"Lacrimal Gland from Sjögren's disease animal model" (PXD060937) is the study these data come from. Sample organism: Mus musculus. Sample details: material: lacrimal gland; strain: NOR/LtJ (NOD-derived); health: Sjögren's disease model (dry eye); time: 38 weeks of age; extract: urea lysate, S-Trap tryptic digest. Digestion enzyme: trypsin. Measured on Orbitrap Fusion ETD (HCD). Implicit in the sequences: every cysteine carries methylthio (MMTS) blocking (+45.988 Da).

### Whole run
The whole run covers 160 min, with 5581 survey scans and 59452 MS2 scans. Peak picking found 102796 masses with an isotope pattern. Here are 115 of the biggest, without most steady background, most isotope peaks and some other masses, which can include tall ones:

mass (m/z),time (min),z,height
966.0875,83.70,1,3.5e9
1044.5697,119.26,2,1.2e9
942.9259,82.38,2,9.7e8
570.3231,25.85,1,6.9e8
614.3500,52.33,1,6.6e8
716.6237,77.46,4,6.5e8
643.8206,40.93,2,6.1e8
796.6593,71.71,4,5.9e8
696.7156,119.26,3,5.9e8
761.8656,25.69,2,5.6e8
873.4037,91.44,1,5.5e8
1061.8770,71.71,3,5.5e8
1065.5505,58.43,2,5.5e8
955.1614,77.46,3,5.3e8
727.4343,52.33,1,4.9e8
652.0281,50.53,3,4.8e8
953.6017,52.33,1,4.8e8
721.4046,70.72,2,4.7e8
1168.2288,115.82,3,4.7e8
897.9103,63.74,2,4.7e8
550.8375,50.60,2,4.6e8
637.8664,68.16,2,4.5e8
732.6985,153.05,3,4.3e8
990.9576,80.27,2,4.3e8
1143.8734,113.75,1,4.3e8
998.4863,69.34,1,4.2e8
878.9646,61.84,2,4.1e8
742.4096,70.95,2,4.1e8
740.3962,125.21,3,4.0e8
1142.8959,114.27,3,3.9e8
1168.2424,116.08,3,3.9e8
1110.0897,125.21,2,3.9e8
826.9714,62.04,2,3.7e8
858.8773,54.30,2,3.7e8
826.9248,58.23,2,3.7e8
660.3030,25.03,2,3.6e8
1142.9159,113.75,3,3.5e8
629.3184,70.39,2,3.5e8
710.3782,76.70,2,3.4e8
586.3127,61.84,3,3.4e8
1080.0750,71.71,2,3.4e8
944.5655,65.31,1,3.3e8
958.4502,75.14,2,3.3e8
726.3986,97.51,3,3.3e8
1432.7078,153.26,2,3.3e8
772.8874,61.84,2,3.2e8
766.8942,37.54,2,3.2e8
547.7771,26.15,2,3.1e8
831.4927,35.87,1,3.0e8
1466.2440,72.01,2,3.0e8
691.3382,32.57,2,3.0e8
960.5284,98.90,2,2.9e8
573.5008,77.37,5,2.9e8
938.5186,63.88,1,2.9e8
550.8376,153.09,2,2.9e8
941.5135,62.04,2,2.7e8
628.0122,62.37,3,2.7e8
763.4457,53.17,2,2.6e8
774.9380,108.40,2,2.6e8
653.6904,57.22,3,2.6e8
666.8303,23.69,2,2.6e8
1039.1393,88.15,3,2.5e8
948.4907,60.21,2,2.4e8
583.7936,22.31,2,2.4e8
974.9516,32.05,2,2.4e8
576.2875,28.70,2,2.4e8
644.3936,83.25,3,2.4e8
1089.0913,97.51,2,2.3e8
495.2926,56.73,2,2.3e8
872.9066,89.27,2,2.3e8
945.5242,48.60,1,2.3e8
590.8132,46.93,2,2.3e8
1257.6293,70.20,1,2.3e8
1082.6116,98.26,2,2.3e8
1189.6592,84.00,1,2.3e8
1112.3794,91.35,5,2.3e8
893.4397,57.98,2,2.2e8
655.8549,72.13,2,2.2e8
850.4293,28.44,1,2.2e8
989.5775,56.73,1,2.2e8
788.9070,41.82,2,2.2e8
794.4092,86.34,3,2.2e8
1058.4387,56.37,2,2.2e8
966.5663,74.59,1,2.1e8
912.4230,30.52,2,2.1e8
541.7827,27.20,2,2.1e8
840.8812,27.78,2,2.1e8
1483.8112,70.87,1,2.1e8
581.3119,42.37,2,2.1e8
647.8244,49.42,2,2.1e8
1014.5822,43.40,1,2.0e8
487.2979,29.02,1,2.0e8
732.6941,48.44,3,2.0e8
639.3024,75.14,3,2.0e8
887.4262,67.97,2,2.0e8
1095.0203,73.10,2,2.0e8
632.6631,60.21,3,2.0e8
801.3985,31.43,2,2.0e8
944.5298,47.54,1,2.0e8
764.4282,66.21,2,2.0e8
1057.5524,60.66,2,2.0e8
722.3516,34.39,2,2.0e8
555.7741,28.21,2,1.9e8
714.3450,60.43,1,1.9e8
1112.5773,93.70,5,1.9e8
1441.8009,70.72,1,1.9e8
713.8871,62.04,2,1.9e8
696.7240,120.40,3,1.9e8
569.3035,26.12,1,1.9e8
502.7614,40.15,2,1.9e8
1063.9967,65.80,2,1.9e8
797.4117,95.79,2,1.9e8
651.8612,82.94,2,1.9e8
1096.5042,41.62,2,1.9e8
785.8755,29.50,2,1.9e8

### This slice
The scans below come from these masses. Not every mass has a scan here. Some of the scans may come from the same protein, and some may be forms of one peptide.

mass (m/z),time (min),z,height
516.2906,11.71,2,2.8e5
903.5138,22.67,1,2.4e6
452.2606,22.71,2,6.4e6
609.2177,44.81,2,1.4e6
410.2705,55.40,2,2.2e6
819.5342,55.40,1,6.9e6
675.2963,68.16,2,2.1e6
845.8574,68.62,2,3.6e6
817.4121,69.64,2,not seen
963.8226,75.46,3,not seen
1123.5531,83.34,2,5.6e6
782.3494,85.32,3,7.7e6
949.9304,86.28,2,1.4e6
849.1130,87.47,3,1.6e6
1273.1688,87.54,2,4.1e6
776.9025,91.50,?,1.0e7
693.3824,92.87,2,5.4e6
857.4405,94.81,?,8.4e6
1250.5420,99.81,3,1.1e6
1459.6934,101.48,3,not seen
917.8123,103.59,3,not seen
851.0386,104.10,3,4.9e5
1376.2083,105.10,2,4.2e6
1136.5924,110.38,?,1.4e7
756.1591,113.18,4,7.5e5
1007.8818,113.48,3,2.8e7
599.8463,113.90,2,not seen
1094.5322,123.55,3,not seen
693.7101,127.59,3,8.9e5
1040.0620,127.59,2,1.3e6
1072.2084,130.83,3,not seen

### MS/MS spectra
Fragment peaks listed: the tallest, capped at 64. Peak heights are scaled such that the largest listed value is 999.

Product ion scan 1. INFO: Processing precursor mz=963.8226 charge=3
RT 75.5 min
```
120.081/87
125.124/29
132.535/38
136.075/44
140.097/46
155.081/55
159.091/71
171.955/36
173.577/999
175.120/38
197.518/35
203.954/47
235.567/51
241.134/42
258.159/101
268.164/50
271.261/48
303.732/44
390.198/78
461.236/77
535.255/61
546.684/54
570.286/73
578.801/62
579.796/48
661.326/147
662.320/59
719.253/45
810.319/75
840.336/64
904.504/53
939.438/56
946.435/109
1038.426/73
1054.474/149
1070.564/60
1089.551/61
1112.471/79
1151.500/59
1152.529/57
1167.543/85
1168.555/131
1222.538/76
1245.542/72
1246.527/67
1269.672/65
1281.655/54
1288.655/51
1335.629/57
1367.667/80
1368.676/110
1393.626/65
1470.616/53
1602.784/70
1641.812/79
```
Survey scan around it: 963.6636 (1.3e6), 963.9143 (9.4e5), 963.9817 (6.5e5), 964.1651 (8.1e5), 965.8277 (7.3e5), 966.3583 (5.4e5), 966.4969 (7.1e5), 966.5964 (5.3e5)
Hits: {"QVASHVGLHSASIPGILALDLCPSDTNK": "90%"}
Protein: Pre-mRNA-processing factor 19 (Prpf19, Q99KP6)
Ions assigned:
- y6, 661.326
- y11, 1222.538
- y7, 810.319
- y9, 1038.426
- y15, 1602.784
- b13-18, 1269.672
- b12-18^2+, 578.801
- b7-17, 662.320
- y10, 1151.500
- y12, 1335.629

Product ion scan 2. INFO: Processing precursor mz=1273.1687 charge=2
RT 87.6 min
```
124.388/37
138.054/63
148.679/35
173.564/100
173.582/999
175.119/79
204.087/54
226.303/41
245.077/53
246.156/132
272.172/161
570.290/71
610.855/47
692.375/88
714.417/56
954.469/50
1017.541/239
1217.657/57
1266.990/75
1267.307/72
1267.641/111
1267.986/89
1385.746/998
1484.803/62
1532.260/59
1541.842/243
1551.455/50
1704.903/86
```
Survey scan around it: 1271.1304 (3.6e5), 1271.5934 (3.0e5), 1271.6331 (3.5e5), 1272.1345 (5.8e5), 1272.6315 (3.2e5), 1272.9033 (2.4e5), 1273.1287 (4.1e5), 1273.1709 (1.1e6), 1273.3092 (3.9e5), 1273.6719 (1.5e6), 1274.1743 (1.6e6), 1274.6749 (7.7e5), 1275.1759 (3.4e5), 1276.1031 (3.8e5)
Hits: {"VTASGPGLSAYGVPASLPVEFAIDAR": "90%"}
Protein: Filamin-B (Flnb, Q80X90)
Ions assigned:
- y13, 1385.746
- y15, 1541.842
- y9, 1017.541
- y2, 246.156
- y6, 692.375
- y16, 1704.903
- y1, 175.119
- b7, 570.290
- y14, 1484.803
- y11, 1217.657

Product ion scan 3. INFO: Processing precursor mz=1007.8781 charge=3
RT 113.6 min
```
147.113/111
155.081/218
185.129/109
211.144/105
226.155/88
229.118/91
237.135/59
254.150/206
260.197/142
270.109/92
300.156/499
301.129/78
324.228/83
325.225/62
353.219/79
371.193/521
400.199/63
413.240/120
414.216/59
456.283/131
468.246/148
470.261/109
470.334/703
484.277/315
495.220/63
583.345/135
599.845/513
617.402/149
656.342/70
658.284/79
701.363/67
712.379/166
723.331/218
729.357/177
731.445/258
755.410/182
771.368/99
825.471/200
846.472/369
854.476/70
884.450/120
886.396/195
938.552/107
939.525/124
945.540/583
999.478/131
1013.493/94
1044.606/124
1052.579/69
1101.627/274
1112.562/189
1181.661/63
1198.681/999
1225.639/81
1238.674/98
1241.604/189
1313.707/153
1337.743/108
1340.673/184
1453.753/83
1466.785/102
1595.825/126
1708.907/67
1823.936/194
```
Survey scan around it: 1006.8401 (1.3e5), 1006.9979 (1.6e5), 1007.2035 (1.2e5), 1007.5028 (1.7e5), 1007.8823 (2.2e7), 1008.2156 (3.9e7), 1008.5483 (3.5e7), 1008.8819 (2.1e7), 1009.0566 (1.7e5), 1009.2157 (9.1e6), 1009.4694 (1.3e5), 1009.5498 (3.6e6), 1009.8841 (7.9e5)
Hits: {"ADIALVELLYHVEELDPGVVDNFPLLK": "99%"}
Protein: Glutathione S-transferase A3 (Gsta3, P30115)
Ions assigned:
- y11, 1198.681
- y4, 470.334
- y8, 945.540
- b4, 371.193
- y11^2+, 599.845
- b3, 300.156
- y7, 846.472
- b5, 484.277
- b10, 1101.627
- y6, 731.445
- int PG, 155.081
- int PGV, 254.150
- b8, 825.471
- b16, 1823.936
- y12, 1313.707
- y5, 617.402
- int PGVVD, 468.246
- y2, 260.197
- b6, 583.345
- a5, 456.283
- b14, 1595.825
- y9, 1044.606
- int DIAL, 413.240
- y1, 147.113
- int IA, 185.129
- b12, 1337.743
- b9, 938.552
- int PL, 211.144
- b13, 1466.785
- b11, 1238.674
- int DPG, 270.109
- int DI, 229.118
- int PLL, 324.228
- int PGVV, 353.219
- int YH, 301.129
- b15, 1708.907
- int HVEE, 495.220
- int YHV, 400.199
- y11-17, 1181.661
- int HV, 237.135
- int LYH, 414.216

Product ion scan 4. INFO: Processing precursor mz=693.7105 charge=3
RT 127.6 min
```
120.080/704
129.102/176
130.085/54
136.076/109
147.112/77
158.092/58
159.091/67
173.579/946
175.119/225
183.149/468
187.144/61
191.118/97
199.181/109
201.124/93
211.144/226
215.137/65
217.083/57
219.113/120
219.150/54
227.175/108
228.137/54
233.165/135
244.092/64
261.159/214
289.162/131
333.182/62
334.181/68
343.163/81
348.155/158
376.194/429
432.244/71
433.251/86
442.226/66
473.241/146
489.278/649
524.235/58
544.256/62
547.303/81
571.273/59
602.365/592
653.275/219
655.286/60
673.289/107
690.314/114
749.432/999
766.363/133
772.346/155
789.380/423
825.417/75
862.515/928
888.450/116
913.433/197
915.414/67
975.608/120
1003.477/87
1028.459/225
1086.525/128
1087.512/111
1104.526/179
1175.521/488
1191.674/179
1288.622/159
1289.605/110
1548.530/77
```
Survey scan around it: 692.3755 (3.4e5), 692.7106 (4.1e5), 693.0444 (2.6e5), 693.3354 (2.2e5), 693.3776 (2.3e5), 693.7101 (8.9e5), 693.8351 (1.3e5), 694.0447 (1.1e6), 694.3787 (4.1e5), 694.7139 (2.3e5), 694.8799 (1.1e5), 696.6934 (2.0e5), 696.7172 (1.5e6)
Hits: {"FAEVENVVDTILFLLSNR": "99%"}
Protein: L-xylulose reductase (Dcxr, Q91X52)
Ions assigned:
- y6, 749.432
- y7, 862.515
- imm(F), 120.080
- y4, 489.278
- y5, 602.365
- y3, 376.194
- b7, 789.380
- y1, 175.119
- int LF, 261.159
- y10, 1191.674
- b10, 1104.526
- b3, 348.155
- b7-17, 772.346
- int LF-28, 233.165
- y2, 289.162
- b10-18, 1086.525
- b2, 219.113
- y8, 975.608
- b8, 888.450
- b6, 690.314
- int IL-28, 199.181
- int IL, 227.175
- b6-17, 673.289
- a2, 191.118
- int LS, 201.124
- b9, 1003.477
- int VEN, 343.163
- int EN, 244.092
- y1-17, 158.092
- int DT, 217.083

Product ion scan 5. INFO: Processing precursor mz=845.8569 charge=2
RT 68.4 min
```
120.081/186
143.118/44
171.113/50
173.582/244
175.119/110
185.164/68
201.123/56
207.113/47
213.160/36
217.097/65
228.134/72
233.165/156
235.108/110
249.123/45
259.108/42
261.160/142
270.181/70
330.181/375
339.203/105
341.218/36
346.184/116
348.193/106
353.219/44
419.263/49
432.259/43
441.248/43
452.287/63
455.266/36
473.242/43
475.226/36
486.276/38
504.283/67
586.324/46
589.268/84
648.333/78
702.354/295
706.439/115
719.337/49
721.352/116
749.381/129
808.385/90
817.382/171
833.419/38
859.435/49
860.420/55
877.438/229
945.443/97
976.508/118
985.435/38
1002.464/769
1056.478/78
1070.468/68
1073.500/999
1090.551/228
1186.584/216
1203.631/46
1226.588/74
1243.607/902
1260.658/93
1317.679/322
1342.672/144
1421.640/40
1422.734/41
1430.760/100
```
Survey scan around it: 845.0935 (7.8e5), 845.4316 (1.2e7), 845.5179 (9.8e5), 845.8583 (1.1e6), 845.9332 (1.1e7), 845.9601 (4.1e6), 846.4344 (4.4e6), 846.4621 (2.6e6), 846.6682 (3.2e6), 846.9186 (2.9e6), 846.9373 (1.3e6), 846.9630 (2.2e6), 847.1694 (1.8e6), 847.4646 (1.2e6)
Hits: {"EFGASECISPQDFSK": "60%"}
Protein: Alcohol dehydrogenase class-3 (Adh5, P28474), if the peptide is right
Ions assigned:
- imm(F), 120.081
- y6, 721.352
- y7, 808.385
- y9, 1070.468
- a2, 249.123
- b2-18, 259.108
Probably mixed in: FSLVGIAGQDLNEGNR, 2+, precursor 845.43. Ions: y1 175.119, b2 235.108, y3 346.184, b3 348.193, y4 475.226, b5 504.283, y5 589.268, y6 702.354, y7 817.382, y8 945.443, y9 1002.464, y10 1073.500, y11 1186.584, y12 1243.607, y13 1342.672

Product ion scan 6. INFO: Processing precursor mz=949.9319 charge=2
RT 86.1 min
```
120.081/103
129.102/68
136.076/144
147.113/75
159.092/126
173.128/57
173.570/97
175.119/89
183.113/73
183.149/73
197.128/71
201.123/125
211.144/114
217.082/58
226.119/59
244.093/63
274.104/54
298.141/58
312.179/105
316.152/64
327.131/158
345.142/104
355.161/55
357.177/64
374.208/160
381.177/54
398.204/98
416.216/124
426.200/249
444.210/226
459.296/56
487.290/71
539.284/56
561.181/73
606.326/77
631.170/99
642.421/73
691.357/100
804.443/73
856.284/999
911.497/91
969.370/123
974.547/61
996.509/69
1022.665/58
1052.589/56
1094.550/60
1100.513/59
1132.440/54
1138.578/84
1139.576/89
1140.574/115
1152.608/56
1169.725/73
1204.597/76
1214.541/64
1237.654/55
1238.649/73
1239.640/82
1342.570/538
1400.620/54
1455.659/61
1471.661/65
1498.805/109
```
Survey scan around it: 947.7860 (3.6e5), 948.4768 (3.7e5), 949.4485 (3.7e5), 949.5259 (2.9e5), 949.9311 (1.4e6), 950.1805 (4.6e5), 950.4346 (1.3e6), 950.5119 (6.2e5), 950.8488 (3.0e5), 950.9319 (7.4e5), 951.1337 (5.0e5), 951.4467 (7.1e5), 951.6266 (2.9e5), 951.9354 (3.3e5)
Hits: {"AGDTVIPLYIPQCGECK": "99%"}
Protein: Alcohol dehydrogenase class-3 (Adh5, P28474)
Ions assigned:
- y7, 856.284
- y11, 1342.570
- b5-18, 426.200
- b5, 444.210
- int PLY, 374.208
- b4-18, 327.131
- imm(Y), 136.076
- int TV, 201.123
- a5, 416.216
- y8, 969.370
- b4, 345.142
- y5, 631.170
- y1, 147.113
- int TV-18, 183.113
- int PQCGE, 561.181
- int IPLY, 487.290
- y1-18, 129.102
- int DTV, 316.152
- b3, 244.093
- y12, 1455.659
- int PQ, 226.119
- int DTV-18, 298.141
- int DT, 217.082
- int TV-28, 173.128
- b6-18, 539.284
- int GDT, 274.104
- y9, 1132.440
Probably mixed in: IPENVSLQDAAVLPVSYGTAILAVDHR, 3+, precursor 950.18. Ions: y1 175.119, b2 211.144, y2 312.179, b9 996.509, y10 1052.589, b11 1138.578, b12 1237.654, y14 1498.805

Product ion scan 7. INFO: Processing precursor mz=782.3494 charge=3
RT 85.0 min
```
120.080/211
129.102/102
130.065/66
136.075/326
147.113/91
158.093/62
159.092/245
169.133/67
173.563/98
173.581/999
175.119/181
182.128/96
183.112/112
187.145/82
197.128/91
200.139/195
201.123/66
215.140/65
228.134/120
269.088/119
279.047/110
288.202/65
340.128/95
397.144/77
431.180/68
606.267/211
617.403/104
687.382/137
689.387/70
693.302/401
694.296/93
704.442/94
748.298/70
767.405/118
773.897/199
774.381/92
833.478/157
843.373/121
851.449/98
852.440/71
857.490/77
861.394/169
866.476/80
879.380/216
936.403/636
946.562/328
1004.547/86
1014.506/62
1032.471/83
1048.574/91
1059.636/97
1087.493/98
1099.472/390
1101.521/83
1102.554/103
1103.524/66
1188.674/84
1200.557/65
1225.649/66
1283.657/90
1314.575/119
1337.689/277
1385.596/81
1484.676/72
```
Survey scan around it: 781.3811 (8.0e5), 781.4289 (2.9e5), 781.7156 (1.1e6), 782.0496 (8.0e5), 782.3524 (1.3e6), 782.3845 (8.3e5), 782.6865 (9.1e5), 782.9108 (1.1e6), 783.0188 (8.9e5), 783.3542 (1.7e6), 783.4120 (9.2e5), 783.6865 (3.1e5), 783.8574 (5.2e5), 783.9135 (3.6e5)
Hits: {"LTESPCALVASQYGWSGNMER": "99%"}
Protein: Endoplasmin (Hsp90b1, P08113)
Ions assigned:
- y8, 936.403
- y6, 693.302
- y9, 1099.472
- imm(Y), 136.075
- imm(W), 159.092
- y7, 879.380
- y5, 606.267
- y1, 175.119
- b8, 861.394
- b8-18, 843.373
- y11, 1314.575
- b2-18, 197.128
- a2, 187.145
- y12, 1385.596
- y13, 1484.676
- b7, 748.298
- y7-18^2+, 431.180
- b2, 215.140
- y1-17, 158.093

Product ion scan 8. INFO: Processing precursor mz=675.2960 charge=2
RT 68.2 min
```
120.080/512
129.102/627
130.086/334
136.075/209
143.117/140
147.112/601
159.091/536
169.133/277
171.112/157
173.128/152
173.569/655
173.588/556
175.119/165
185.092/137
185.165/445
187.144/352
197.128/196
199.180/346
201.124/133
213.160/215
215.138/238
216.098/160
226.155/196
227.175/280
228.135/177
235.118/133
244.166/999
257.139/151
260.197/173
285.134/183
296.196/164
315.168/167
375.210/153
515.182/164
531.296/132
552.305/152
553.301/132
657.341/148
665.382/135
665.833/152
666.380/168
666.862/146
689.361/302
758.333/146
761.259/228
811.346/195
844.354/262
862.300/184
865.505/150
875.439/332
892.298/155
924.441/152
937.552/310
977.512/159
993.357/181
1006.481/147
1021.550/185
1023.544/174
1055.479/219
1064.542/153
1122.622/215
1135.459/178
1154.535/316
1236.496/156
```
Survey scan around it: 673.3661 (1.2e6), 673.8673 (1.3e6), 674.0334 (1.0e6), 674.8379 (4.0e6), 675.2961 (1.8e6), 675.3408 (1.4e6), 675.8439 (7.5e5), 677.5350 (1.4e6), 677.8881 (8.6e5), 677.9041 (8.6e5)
Hits: {"ITDDFHDMMPK": "99%"}
Protein: Endoplasmin (Hsp90b1, P08113)
Ions assigned:
- y2, 244.166
- y1-18, 129.102
- y1, 147.112
- imm(F), 120.080
- a2, 187.144
- y1-17, 130.086
- b7, 844.354
- b2, 215.138
- y2-18, 226.155
- b2-18, 197.128
- y9, 1135.459
- y10, 1236.496
- y3, 375.210
- y6, 758.333

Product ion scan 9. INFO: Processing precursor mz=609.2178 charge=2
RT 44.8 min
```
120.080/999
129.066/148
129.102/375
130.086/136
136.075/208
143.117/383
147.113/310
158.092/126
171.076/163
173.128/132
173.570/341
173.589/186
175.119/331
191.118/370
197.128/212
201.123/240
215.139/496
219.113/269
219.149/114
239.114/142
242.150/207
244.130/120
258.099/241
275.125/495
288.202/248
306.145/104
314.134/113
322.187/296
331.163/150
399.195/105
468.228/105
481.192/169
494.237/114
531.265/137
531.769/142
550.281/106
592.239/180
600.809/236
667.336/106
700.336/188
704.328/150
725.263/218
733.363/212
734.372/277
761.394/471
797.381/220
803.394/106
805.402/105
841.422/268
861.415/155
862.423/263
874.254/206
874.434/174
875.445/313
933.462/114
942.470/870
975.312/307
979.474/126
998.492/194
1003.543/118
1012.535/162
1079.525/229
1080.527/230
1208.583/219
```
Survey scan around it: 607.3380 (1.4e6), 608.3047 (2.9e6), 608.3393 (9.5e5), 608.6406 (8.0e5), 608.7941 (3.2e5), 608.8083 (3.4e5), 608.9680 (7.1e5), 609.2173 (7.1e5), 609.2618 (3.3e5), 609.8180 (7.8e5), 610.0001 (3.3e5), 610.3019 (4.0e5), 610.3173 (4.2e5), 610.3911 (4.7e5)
Hits: {"EITCDEGCQK": "90%"}
Protein: Odorant-binding protein 1b (Obp1b, A2AEP0)
Ions assigned:
- a2, 215.139
- y1-18, 129.102
- y1, 147.113
- y8, 975.312
- y6, 725.263
- y7, 874.254
- y4, 481.192
- y1-17, 130.086

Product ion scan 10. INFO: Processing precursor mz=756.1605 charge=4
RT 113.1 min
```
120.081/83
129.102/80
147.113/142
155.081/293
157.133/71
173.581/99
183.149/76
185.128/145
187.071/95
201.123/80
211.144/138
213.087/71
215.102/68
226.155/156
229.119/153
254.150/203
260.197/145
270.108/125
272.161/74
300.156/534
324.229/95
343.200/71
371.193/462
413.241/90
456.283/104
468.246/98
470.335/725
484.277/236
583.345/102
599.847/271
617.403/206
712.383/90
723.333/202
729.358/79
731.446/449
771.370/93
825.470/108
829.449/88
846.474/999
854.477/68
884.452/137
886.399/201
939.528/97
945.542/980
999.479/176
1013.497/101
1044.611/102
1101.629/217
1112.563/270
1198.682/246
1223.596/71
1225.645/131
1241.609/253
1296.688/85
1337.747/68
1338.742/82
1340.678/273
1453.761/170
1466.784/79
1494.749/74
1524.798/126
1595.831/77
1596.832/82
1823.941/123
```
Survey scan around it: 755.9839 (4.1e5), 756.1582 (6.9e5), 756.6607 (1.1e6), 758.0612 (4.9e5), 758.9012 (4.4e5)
Same neutral mass as scan 3, at another charge and at about the same time. The peaks in common include scan 3's y4, y5, y6, y7, y8, y9, y11 and y11^2+.
Hits: {"ADIALVELLYHVEELDPGVVDNFPLLK": "99%"}
Protein: Glutathione S-transferase A3 (Gsta3, P30115)
Ions assigned:
- y7, 846.474
- y8, 945.542
- y4, 470.335
- b3, 300.156
- b4, 371.193
- y6, 731.446
- int PG, 155.081
- y11^2+, 599.847
- y11, 1198.682
- b5, 484.277
- b10, 1101.629
- y5, 617.403
- int PGV, 254.150
- int DI, 229.119
- y2, 260.197
- int IA, 185.128
- y1, 147.113
- int PL, 211.144
- int DPG, 270.108
- b16, 1823.941
- b8, 825.470
- a5, 456.283
- b6, 583.345
- y9, 1044.611
- int PGVVD, 468.246
- b2, 187.071
- int PLL, 324.229
- b7, 712.383
- int DIAL, 413.241
- y7-17, 829.449
- y12-17, 1296.688
- imm(F), 120.081
- b14 iso1, 1596.832
- b12 iso1, 1338.742
- y1-18, 129.102
- int DI-28, 201.123
- b13, 1466.784
- b14, 1595.831
- int PL-28, 183.149
- a3, 272.161
- int IA-28, 157.133
- int DP, 213.087
- a4, 343.200
- int VD, 215.102
- b12, 1337.747

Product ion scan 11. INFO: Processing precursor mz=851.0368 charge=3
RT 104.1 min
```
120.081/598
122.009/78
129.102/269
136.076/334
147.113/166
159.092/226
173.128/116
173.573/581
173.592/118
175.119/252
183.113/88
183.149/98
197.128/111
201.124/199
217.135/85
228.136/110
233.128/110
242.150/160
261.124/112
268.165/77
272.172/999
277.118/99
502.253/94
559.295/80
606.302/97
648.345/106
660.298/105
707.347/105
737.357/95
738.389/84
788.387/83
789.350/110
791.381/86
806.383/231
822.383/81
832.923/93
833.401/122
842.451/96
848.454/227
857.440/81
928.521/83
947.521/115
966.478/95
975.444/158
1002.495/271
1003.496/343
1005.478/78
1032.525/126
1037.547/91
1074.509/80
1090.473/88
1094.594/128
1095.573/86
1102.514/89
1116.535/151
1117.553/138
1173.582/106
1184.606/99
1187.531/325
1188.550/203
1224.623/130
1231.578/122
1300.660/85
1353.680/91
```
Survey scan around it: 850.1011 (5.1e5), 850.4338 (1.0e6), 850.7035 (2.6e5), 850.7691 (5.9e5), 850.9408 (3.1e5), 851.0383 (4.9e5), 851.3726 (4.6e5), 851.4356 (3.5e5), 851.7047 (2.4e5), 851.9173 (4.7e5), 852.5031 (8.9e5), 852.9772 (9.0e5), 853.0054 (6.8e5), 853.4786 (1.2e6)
Hits: {"ALGALVDSCAPGLCPDWESWDPR isolated at M+1": "90%"}
Protein: Filamin-B (Flnb, Q80X90)
Ions assigned:
- y2, 272.172
- y9, 1187.531
- y1, 175.119
- imm(W), 159.092
- b3, 242.150
- y7, 975.444
- y6, 789.350
- y5, 660.298
- y8, 1090.473
- int PGL, 268.165

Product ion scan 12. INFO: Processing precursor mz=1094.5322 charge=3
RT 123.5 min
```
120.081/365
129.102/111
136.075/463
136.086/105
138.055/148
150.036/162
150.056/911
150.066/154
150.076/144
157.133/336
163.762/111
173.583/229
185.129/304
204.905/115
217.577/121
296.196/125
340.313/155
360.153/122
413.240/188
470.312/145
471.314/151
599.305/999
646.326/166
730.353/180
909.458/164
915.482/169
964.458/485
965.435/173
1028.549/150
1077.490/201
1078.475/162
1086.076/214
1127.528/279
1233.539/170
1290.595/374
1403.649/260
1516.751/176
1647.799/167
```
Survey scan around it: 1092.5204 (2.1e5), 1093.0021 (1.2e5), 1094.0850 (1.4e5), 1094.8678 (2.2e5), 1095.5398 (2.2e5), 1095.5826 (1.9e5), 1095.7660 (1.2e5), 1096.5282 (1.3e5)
Hits: {"AIIDMYTEGVADLEIMILYYPHMPPEEK": "90%"}
Protein: Glutathione S-transferase A3 (Gsta3, P30115)
Ions assigned:
- y5, 599.305
- y8, 964.458
- imm(Y), 136.075
- y10, 1290.595
- a2, 157.133
- b2, 185.129
- y9, 1127.528
- y11, 1403.649
- b4, 413.240
- y6, 730.353
- y12, 1516.751
- y13, 1647.799
- y1-18, 129.102

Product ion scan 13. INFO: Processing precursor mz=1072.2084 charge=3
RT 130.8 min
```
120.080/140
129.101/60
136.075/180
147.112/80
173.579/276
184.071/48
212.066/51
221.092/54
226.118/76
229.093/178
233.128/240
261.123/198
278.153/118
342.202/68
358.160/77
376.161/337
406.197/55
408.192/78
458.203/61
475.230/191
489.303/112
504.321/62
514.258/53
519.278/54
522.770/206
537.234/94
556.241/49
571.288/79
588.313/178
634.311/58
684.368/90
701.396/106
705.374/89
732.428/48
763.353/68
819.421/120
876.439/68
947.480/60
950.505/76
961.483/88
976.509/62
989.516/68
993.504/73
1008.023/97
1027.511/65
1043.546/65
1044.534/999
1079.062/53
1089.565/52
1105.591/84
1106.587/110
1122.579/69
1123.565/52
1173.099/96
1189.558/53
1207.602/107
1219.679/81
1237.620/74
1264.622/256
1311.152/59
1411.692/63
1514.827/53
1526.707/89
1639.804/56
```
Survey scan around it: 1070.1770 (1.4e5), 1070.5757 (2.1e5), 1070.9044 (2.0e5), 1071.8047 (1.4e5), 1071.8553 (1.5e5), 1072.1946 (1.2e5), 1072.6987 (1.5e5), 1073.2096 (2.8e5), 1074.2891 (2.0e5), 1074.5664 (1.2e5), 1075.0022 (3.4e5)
Hits: {"YGIPYFETSAANGTNISHAIEMLLDLIMK isolated at M+2": "85%"}
Protein: Ras-related protein Rab-27A (Rab27a, Q9ERI2)
Ions assigned:
- y2-17, 261.123
- imm(Y), 136.075
- imm(F), 120.080
- y2, 278.153
- y9 iso1, 1106.587
- y12-17^2+, 705.374
- y9, 1105.591
- y1, 147.112
- b26^2+, 1411.692
- y4, 504.321
- y1-18, 129.101
- b2, 221.092
- y6, 732.428

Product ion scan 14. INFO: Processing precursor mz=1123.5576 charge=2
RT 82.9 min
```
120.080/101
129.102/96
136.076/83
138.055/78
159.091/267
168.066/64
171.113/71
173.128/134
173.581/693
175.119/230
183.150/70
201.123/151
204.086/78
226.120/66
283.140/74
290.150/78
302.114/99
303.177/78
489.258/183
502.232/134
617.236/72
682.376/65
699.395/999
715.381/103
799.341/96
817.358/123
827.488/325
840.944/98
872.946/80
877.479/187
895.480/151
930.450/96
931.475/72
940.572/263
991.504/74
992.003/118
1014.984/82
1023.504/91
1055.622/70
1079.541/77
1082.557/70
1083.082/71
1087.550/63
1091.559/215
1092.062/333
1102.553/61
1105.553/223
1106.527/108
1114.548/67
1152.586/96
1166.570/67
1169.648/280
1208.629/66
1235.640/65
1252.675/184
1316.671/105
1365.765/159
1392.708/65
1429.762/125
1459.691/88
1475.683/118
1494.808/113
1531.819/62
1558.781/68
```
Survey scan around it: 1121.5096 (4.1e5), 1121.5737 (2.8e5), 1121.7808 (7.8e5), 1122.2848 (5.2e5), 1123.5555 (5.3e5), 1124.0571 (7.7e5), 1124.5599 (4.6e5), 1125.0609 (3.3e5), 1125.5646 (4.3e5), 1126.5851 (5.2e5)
Hits: {"TVWDWELM[Oxidation]NDIKPIWQR": "99%"}
Protein: Endoplasmin (Hsp90b1, P08113)
Ions assigned:
- y5, 699.395
- prec-64^2+ iso1, 1092.062
- y6, 827.488
- y9, 1169.648
- imm(W), 159.091
- y7, 940.572
- y1, 175.119
- prec-64^2+, 1091.559
- y10-64, 1252.675
- y3, 489.258
- y11-64, 1365.765
- b2, 201.123
- a2, 173.128
- b4, 502.232
- y11, 1429.762
- b6, 817.358
- y15-64^2+ iso1, 992.003
- y12-64, 1494.808
- y10, 1316.671
- y11^2+, 715.381
- int WD, 302.114
- y13-64^2+, 840.944
- b6-18, 799.341
- b7, 930.450
- y15^2+, 1023.504
- y15-17^2+, 1014.984
- y13^2+, 872.946
- y2, 303.177
- y15-64^2+, 991.504
- int WDWE, 617.236
- y12, 1558.781
- prec-18^2+, 1114.548
- y5-17, 682.376

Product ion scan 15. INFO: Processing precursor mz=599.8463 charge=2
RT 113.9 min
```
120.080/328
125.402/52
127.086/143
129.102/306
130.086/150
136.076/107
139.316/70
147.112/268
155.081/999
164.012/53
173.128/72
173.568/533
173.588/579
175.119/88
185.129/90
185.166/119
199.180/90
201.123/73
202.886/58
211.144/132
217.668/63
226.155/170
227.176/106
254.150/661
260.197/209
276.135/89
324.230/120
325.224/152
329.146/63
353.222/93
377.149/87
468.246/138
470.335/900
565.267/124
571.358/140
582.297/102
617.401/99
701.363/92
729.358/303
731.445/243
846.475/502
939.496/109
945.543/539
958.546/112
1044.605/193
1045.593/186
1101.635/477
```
Against scan 3, this peptide measures about 1822.93 Da lighter. Recurring here: scan 3's y1, y2, y4, y5, y6, y7, y8 and y9.
Hits: {"PGVVDNFPLLK": "99%"}
Protein: Glutathione S-transferase A3 (Gsta3, P30115)
Ions assigned:
- b2, 155.081
- y4, 470.335
- b3, 254.150
- y8, 945.543
- y7, 846.475
- y10, 1101.635
- imm(F), 120.080
- y1-18, 129.102
- b7, 729.358
- y1, 147.112
- y6, 731.445
- y2, 260.197
- y9, 1044.605
- a3, 226.155
- a4, 325.224
- y1-17, 130.086
- a2, 127.086
- b5, 468.246
- int PL, 211.144
- b6-17, 565.267
- int PLL, 324.230
- b9, 939.496
- int LL, 227.176
- b6, 582.297
- y5, 617.401
- b4, 353.222
- a7, 701.363
- int LL-28, 199.180
- int DNF, 377.149
- int VDN, 329.146

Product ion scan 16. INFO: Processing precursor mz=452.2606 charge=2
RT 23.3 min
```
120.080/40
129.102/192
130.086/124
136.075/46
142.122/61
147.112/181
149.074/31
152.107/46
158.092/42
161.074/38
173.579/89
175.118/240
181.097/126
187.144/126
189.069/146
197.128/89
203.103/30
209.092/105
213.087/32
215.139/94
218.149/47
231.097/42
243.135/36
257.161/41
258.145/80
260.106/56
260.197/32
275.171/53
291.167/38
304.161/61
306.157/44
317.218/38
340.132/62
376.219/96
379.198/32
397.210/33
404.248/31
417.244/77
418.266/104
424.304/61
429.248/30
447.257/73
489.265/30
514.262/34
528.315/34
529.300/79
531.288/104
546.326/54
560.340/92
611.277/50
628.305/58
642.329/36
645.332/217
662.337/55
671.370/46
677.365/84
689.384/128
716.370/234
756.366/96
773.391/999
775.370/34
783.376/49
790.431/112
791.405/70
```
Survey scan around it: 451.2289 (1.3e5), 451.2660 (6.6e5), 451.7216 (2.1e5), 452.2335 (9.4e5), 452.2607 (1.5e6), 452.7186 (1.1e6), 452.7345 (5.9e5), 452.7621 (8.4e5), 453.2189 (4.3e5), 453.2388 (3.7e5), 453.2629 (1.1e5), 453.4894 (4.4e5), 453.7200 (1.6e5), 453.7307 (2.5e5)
Hits: {"LTELATQK": "99%"}
Protein: Odorant-binding protein 1b (Obp1b, A2AEP0)
Ions assigned:
- y1-18, 129.102
- y1, 147.112
- y6, 689.384
- a2, 187.144
- y1-17, 130.086
- y7, 790.431
- y3, 376.219
- b2, 215.139
- y5, 560.340
- b2-18, 197.128
- y2-17, 258.145
- y4, 447.257
- y2, 275.171
- y6-18, 671.370
- int TE, 231.097
- y2-18, 257.161
- int EL, 243.135
- int TE-18, 213.087
- int TE-28, 203.103
- y4-18, 429.248

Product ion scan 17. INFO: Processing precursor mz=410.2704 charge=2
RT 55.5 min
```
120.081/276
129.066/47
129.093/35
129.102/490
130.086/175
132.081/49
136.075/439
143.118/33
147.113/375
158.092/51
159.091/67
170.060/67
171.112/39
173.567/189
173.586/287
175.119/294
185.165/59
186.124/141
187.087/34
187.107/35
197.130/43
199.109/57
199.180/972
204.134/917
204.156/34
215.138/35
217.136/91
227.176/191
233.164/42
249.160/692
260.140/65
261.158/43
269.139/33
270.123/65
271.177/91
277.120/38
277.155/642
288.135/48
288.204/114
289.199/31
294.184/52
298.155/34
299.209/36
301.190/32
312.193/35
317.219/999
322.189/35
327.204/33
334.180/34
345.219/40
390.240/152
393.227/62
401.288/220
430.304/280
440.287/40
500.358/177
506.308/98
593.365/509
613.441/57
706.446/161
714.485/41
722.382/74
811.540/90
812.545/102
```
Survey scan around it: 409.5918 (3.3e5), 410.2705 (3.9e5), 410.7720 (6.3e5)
Hits: {"LLYILGK": "99%"}
Protein: Odorant-binding protein 1b (Obp1b, A2AEP0)
Ions assigned:
- y3, 317.219
- a2, 199.180
- y2, 204.134
- int LY-28, 249.160
- int LY, 277.155
- y5, 593.365
- y1-18, 129.102
- imm(Y), 136.075
- y1, 147.113
- y4, 430.304
- b2, 227.176
- y1-17, 130.086
- y6, 706.446
- b3, 390.240
- y2-18, 186.124
- y6-17^2+, 345.219
- int LG, 171.112
- y3-18, 299.209
- y2-17, 187.107
- int LG-28, 143.118

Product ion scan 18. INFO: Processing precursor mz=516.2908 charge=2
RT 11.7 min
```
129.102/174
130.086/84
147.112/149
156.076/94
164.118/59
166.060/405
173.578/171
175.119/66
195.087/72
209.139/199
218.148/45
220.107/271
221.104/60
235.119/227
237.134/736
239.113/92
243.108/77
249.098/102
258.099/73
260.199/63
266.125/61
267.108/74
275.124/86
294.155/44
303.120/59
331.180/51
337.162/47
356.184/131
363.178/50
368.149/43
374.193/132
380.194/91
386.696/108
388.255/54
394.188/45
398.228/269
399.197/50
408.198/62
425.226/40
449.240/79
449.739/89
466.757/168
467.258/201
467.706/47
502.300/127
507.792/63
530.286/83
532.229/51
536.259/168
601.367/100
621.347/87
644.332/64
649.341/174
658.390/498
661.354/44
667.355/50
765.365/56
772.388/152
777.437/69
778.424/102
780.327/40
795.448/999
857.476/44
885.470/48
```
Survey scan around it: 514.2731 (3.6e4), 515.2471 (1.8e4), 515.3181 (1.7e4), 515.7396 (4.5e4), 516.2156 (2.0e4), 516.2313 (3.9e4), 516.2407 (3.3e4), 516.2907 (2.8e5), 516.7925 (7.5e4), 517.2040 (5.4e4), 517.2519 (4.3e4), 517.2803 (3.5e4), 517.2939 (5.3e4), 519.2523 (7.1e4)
Hits: {"VHHGVNQLK": "99%"}
Protein: Large ribosomal subunit protein eL15 (Rpl15, Q9CZM2)
Ions assigned:
- y7, 795.448
- b2, 237.134
- y6, 658.390
- y7^2+, 398.228
- a2, 209.139
- y1-18, 129.102
- y8^2+, 466.757
- b7, 772.388
- y1, 147.112
- b3, 374.193
- b3-18, 356.184
- y4, 502.300
- b7^2+, 386.696
- y7-17, 778.424
- y5, 601.367
- int HH, 275.124
- y1-17, 130.086
- b5, 530.286
- int NQ, 243.108
- int HG, 195.087
- b6, 644.332
- y2, 260.199
- int HGVN, 408.198
- y3, 388.255
- int GVNQ, 399.197
- b8, 885.470
- a8, 857.476
- int HGV, 294.155

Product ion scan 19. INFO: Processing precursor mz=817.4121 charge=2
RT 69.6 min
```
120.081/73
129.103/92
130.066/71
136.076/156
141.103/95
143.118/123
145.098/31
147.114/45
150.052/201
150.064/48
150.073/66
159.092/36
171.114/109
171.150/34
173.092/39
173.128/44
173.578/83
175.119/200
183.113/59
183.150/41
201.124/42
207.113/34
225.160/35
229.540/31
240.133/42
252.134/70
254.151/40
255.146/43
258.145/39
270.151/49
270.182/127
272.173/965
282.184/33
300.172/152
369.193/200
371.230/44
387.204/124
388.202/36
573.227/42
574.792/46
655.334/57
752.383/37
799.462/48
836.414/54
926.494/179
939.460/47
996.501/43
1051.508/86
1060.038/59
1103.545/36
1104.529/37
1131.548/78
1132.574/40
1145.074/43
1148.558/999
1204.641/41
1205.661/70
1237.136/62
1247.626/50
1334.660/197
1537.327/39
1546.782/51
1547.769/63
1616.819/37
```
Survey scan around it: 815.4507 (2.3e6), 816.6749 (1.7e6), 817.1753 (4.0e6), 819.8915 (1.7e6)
Hits: {"IWSVPNTSCVQVVR": "90%"}
Protein: Pre-mRNA-processing factor 19 (Prpf19, Q99KP6)
Ions assigned:
- y10, 1148.558
- b3-18, 369.193
- y1, 175.119
- y12, 1334.660
- b2, 300.172
- b3, 387.204
- y9, 1051.508
- y7, 836.414
- y11, 1247.626
- imm(W), 159.092

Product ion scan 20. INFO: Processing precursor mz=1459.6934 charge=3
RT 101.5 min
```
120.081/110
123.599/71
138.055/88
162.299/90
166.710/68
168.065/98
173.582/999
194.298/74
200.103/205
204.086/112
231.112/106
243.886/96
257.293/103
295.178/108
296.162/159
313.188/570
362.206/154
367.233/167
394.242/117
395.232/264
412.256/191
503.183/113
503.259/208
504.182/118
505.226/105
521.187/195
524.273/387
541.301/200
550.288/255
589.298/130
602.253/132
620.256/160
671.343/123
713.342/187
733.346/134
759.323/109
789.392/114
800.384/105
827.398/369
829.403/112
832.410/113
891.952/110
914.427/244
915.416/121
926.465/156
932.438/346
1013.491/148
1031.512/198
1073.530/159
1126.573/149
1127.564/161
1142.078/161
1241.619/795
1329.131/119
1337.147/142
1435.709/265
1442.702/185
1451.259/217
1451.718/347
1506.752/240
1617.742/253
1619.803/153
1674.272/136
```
Hits: {"QALVEFEDVLGACNAVNYAADNQIYIAGHPAFVNYSTSQK": "90%"}
Protein: Heterogeneous nuclear ribonucleoprotein L (Hnrnpl, Q8R081)
Ions assigned:
- y11, 1241.619
- b3, 313.188
- b5-17, 524.273
- y7, 827.398
- b8, 932.438
- y13, 1435.709
- b4-17, 395.232
- y5, 550.288
- b8-18, 914.427
- y14, 1506.752
- b2, 200.103
- b5, 541.301
- b9, 1031.512
- int EFED, 521.187
- b4, 412.256
- y6, 713.342
- b10-17, 1127.564
- y9, 1073.530
- b3-17, 296.162
- y8, 926.465
- y3, 362.206
- y15, 1619.803
- b10-18, 1126.573
- b9-18, 1013.491
- b6-17, 671.343
- b8-17, 915.416
- b4-18, 394.242
- imm(F), 120.081
- y16^2+, 891.952
- b3-18, 295.178
- b7-17, 800.384

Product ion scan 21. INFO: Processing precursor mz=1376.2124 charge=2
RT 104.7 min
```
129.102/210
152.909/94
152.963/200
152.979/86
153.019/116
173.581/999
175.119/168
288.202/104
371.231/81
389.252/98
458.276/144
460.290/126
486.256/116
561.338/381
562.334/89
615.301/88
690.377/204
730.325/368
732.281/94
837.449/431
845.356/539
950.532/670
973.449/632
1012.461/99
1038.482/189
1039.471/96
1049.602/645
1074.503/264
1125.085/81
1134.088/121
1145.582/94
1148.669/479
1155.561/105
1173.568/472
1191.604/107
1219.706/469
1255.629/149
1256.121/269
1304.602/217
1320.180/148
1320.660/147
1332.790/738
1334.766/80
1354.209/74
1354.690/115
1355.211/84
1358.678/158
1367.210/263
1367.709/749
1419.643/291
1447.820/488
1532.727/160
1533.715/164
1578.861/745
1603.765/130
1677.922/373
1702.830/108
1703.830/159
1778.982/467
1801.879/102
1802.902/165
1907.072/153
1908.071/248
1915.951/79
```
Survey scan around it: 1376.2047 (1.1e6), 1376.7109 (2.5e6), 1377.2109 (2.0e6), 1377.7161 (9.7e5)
Hits: {"IKEDEDDKTVMDLAVVLFETATLR": "98%"}
Protein: Endoplasmin (Hsp90b1, P08113)
Ions assigned:
- prec-17^2+, 1367.709
- y14, 1578.861
- y12, 1332.790
- y8, 950.532
- y9, 1049.602
- b8, 973.449
- b7, 845.356
- y13, 1447.820
- y10, 1148.669
- b10, 1173.568
- y11, 1219.706
- y16, 1778.982
- y7, 837.449
- y5, 561.338
- y15, 1677.922
- b6, 730.325
- b12, 1419.643
- y22^2+ iso1, 1256.121
- b9, 1074.503
- prec-18^2+, 1367.210
- y17 iso1, 1908.071
- b11, 1304.602
- y6, 690.377
- y1, 175.119
- b13, 1532.727
- b15 iso1, 1703.830
- y17, 1907.072
- y22^2+, 1255.629
- b14, 1603.765
- y4, 460.290
- b4, 486.256
- b15, 1702.830
- b10-18, 1155.561
- y2, 288.202
- b16, 1801.879
- y3, 389.252
- b5, 615.301
- y20-17^2+, 1125.085
- b3, 371.231

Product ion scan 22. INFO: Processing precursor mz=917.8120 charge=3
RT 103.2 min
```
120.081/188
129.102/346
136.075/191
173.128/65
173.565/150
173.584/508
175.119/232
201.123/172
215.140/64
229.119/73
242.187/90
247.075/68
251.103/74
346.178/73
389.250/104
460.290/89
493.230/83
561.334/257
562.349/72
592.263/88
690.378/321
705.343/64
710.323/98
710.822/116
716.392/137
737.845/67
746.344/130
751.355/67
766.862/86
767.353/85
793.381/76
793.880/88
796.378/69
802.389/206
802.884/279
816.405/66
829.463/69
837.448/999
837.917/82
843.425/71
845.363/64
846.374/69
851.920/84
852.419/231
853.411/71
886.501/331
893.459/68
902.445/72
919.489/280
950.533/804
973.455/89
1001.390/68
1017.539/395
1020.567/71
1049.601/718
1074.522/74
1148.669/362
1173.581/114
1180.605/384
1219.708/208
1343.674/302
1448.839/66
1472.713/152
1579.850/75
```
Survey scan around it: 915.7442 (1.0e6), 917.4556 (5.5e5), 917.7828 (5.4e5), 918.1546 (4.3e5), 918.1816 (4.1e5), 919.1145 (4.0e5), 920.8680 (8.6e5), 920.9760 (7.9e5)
Same neutral mass as scan 21, in a different charge state, but 2 min earlier. The peaks in common include scan 21's y4, y5, y6, y7, y8, y9, y10 and y11.
Hits: {"IKEDEDDKTVMDLAVVLFETATLR": "99%"}
Protein: Endoplasmin (Hsp90b1, P08113)
Ions assigned:
- y7, 837.448
- y8, 950.533
- y9, 1049.601
- y10, 1148.669
- y6, 690.378
- b14^2+ iso1, 802.884
- y5, 561.334
- y1, 175.119
- y11, 1219.708
- b14^2+, 802.389
- imm(F), 120.081
- int TV, 201.123
- b12^2+ iso1, 710.822
- b10, 1173.581
- y3, 389.250
- b12^2+, 710.323
- b2, 242.187
- b8, 973.455
- y4, 460.290
- b14-17^2+, 793.880
- b13^2+, 766.862
- b15^2+, 851.920
- b14-18^2+, 793.381
- int DL, 229.119
- b7 iso1, 846.374
- int MD, 247.075
- int TV-28, 173.128
- b7, 845.363
- int TL, 215.140

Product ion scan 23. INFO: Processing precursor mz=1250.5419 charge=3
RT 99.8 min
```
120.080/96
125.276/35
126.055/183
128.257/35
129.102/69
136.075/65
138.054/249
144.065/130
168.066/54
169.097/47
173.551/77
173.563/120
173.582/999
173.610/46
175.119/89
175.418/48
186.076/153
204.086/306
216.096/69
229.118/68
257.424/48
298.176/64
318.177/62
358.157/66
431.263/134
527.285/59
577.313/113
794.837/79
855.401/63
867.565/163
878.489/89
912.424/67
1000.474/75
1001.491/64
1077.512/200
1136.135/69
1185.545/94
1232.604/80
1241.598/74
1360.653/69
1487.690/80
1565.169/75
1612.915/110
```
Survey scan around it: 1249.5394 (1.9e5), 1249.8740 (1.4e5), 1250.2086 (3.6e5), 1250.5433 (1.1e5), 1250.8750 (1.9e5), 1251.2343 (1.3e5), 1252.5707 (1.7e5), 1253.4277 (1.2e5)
Hits: none found

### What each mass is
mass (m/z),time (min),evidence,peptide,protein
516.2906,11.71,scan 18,VHHGVNQLK,Rpl15
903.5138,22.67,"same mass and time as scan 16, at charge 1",LTELATQK,Obp1b
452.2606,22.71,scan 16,LTELATQK,Obp1b
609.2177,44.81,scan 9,EITCDEGCQK,Obp1b
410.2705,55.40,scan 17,LLYILGK,Obp1b
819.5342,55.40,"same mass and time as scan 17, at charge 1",LLYILGK,Obp1b
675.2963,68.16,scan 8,ITDDFHDMMPK,Hsp90b1
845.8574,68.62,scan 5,EFGASECISPQDFSK (uncertain),"Adh5, if the peptide is right"
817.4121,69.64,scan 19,IWSVPNTSCVQVVR,Prpf19
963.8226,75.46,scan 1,QVASHVGLHSASIPGILALDLCPSDTNK,Prpf19
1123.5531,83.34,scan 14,TVWDWELM[Oxidation]NDIKPIWQR,Hsp90b1
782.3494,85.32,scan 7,LTESPCALVASQYGWSGNMER,Hsp90b1
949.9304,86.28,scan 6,AGDTVIPLYIPQCGECK,Adh5
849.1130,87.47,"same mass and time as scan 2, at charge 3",VTASGPGLSAYGVPASLPVEFAIDAR,Flnb
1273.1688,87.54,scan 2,VTASGPGLSAYGVPASLPVEFAIDAR,Flnb
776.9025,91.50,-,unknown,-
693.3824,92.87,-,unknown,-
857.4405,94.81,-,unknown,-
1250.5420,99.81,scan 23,unknown,-
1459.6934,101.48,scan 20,QALVEFEDVLGACNAVNYAADNQIYIAGHPAFVNYSTSQK,Hnrnpl
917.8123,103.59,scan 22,IKEDEDDKTVMDLAVVLFETATLR,Hsp90b1
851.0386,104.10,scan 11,ALGALVDSCAPGLCPDWESWDPR isolated at M+1,Flnb
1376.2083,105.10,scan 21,IKEDEDDKTVMDLAVVLFETATLR,Hsp90b1
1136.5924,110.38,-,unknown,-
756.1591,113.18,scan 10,ADIALVELLYHVEELDPGVVDNFPLLK,Gsta3
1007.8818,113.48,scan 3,ADIALVELLYHVEELDPGVVDNFPLLK,Gsta3
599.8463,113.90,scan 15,PGVVDNFPLLK,Gsta3
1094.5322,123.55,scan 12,AIIDMYTEGVADLEIMILYYPHMPPEEK,Gsta3
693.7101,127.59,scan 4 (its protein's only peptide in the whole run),FAEVENVVDTILFLLSNR,Dcxr (rests on one peptide)
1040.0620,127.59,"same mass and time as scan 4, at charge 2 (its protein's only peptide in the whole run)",FAEVENVVDTILFLLSNR,Dcxr (rests on one peptide)
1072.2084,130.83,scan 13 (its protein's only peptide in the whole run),YGIPYFETSAANGTNISHAIEMLLDLIMK isolated at M+2,Rab27a (rests on one peptide)

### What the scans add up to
- Scans 1 and 19: 2 peptides of Pre-mRNA-processing factor 19 (Prpf19, Q99KP6). These scans cover residues 209-236 and 290-303 of its 504 residues.
- Scans 2 and 11: 2 peptides of Filamin-B (Flnb, Q80X90). These scans cover residues 170-192 and 1520-1545 of its 2602 residues.
- Scans 3, 10, 12 and 15: 3 peptides of Glutathione S-transferase A3 (Gsta3, P30115). These scans cover residues 90-117 and 156-182 of its 221 residues.
- Scans 7, 8, 14, 21 and 22: 4 peptides of Endoplasmin (Hsp90b1, P08113). These scans cover residues 329-345, 418-428, 640-660 and 701-724 of its 802 residues.
- Scans 9, 16 and 17: 3 peptides of Odorant-binding protein 1b (Obp1b, A2AEP0). These scans cover residues 54-63, 128-134 and 146-153 of its 171 residues.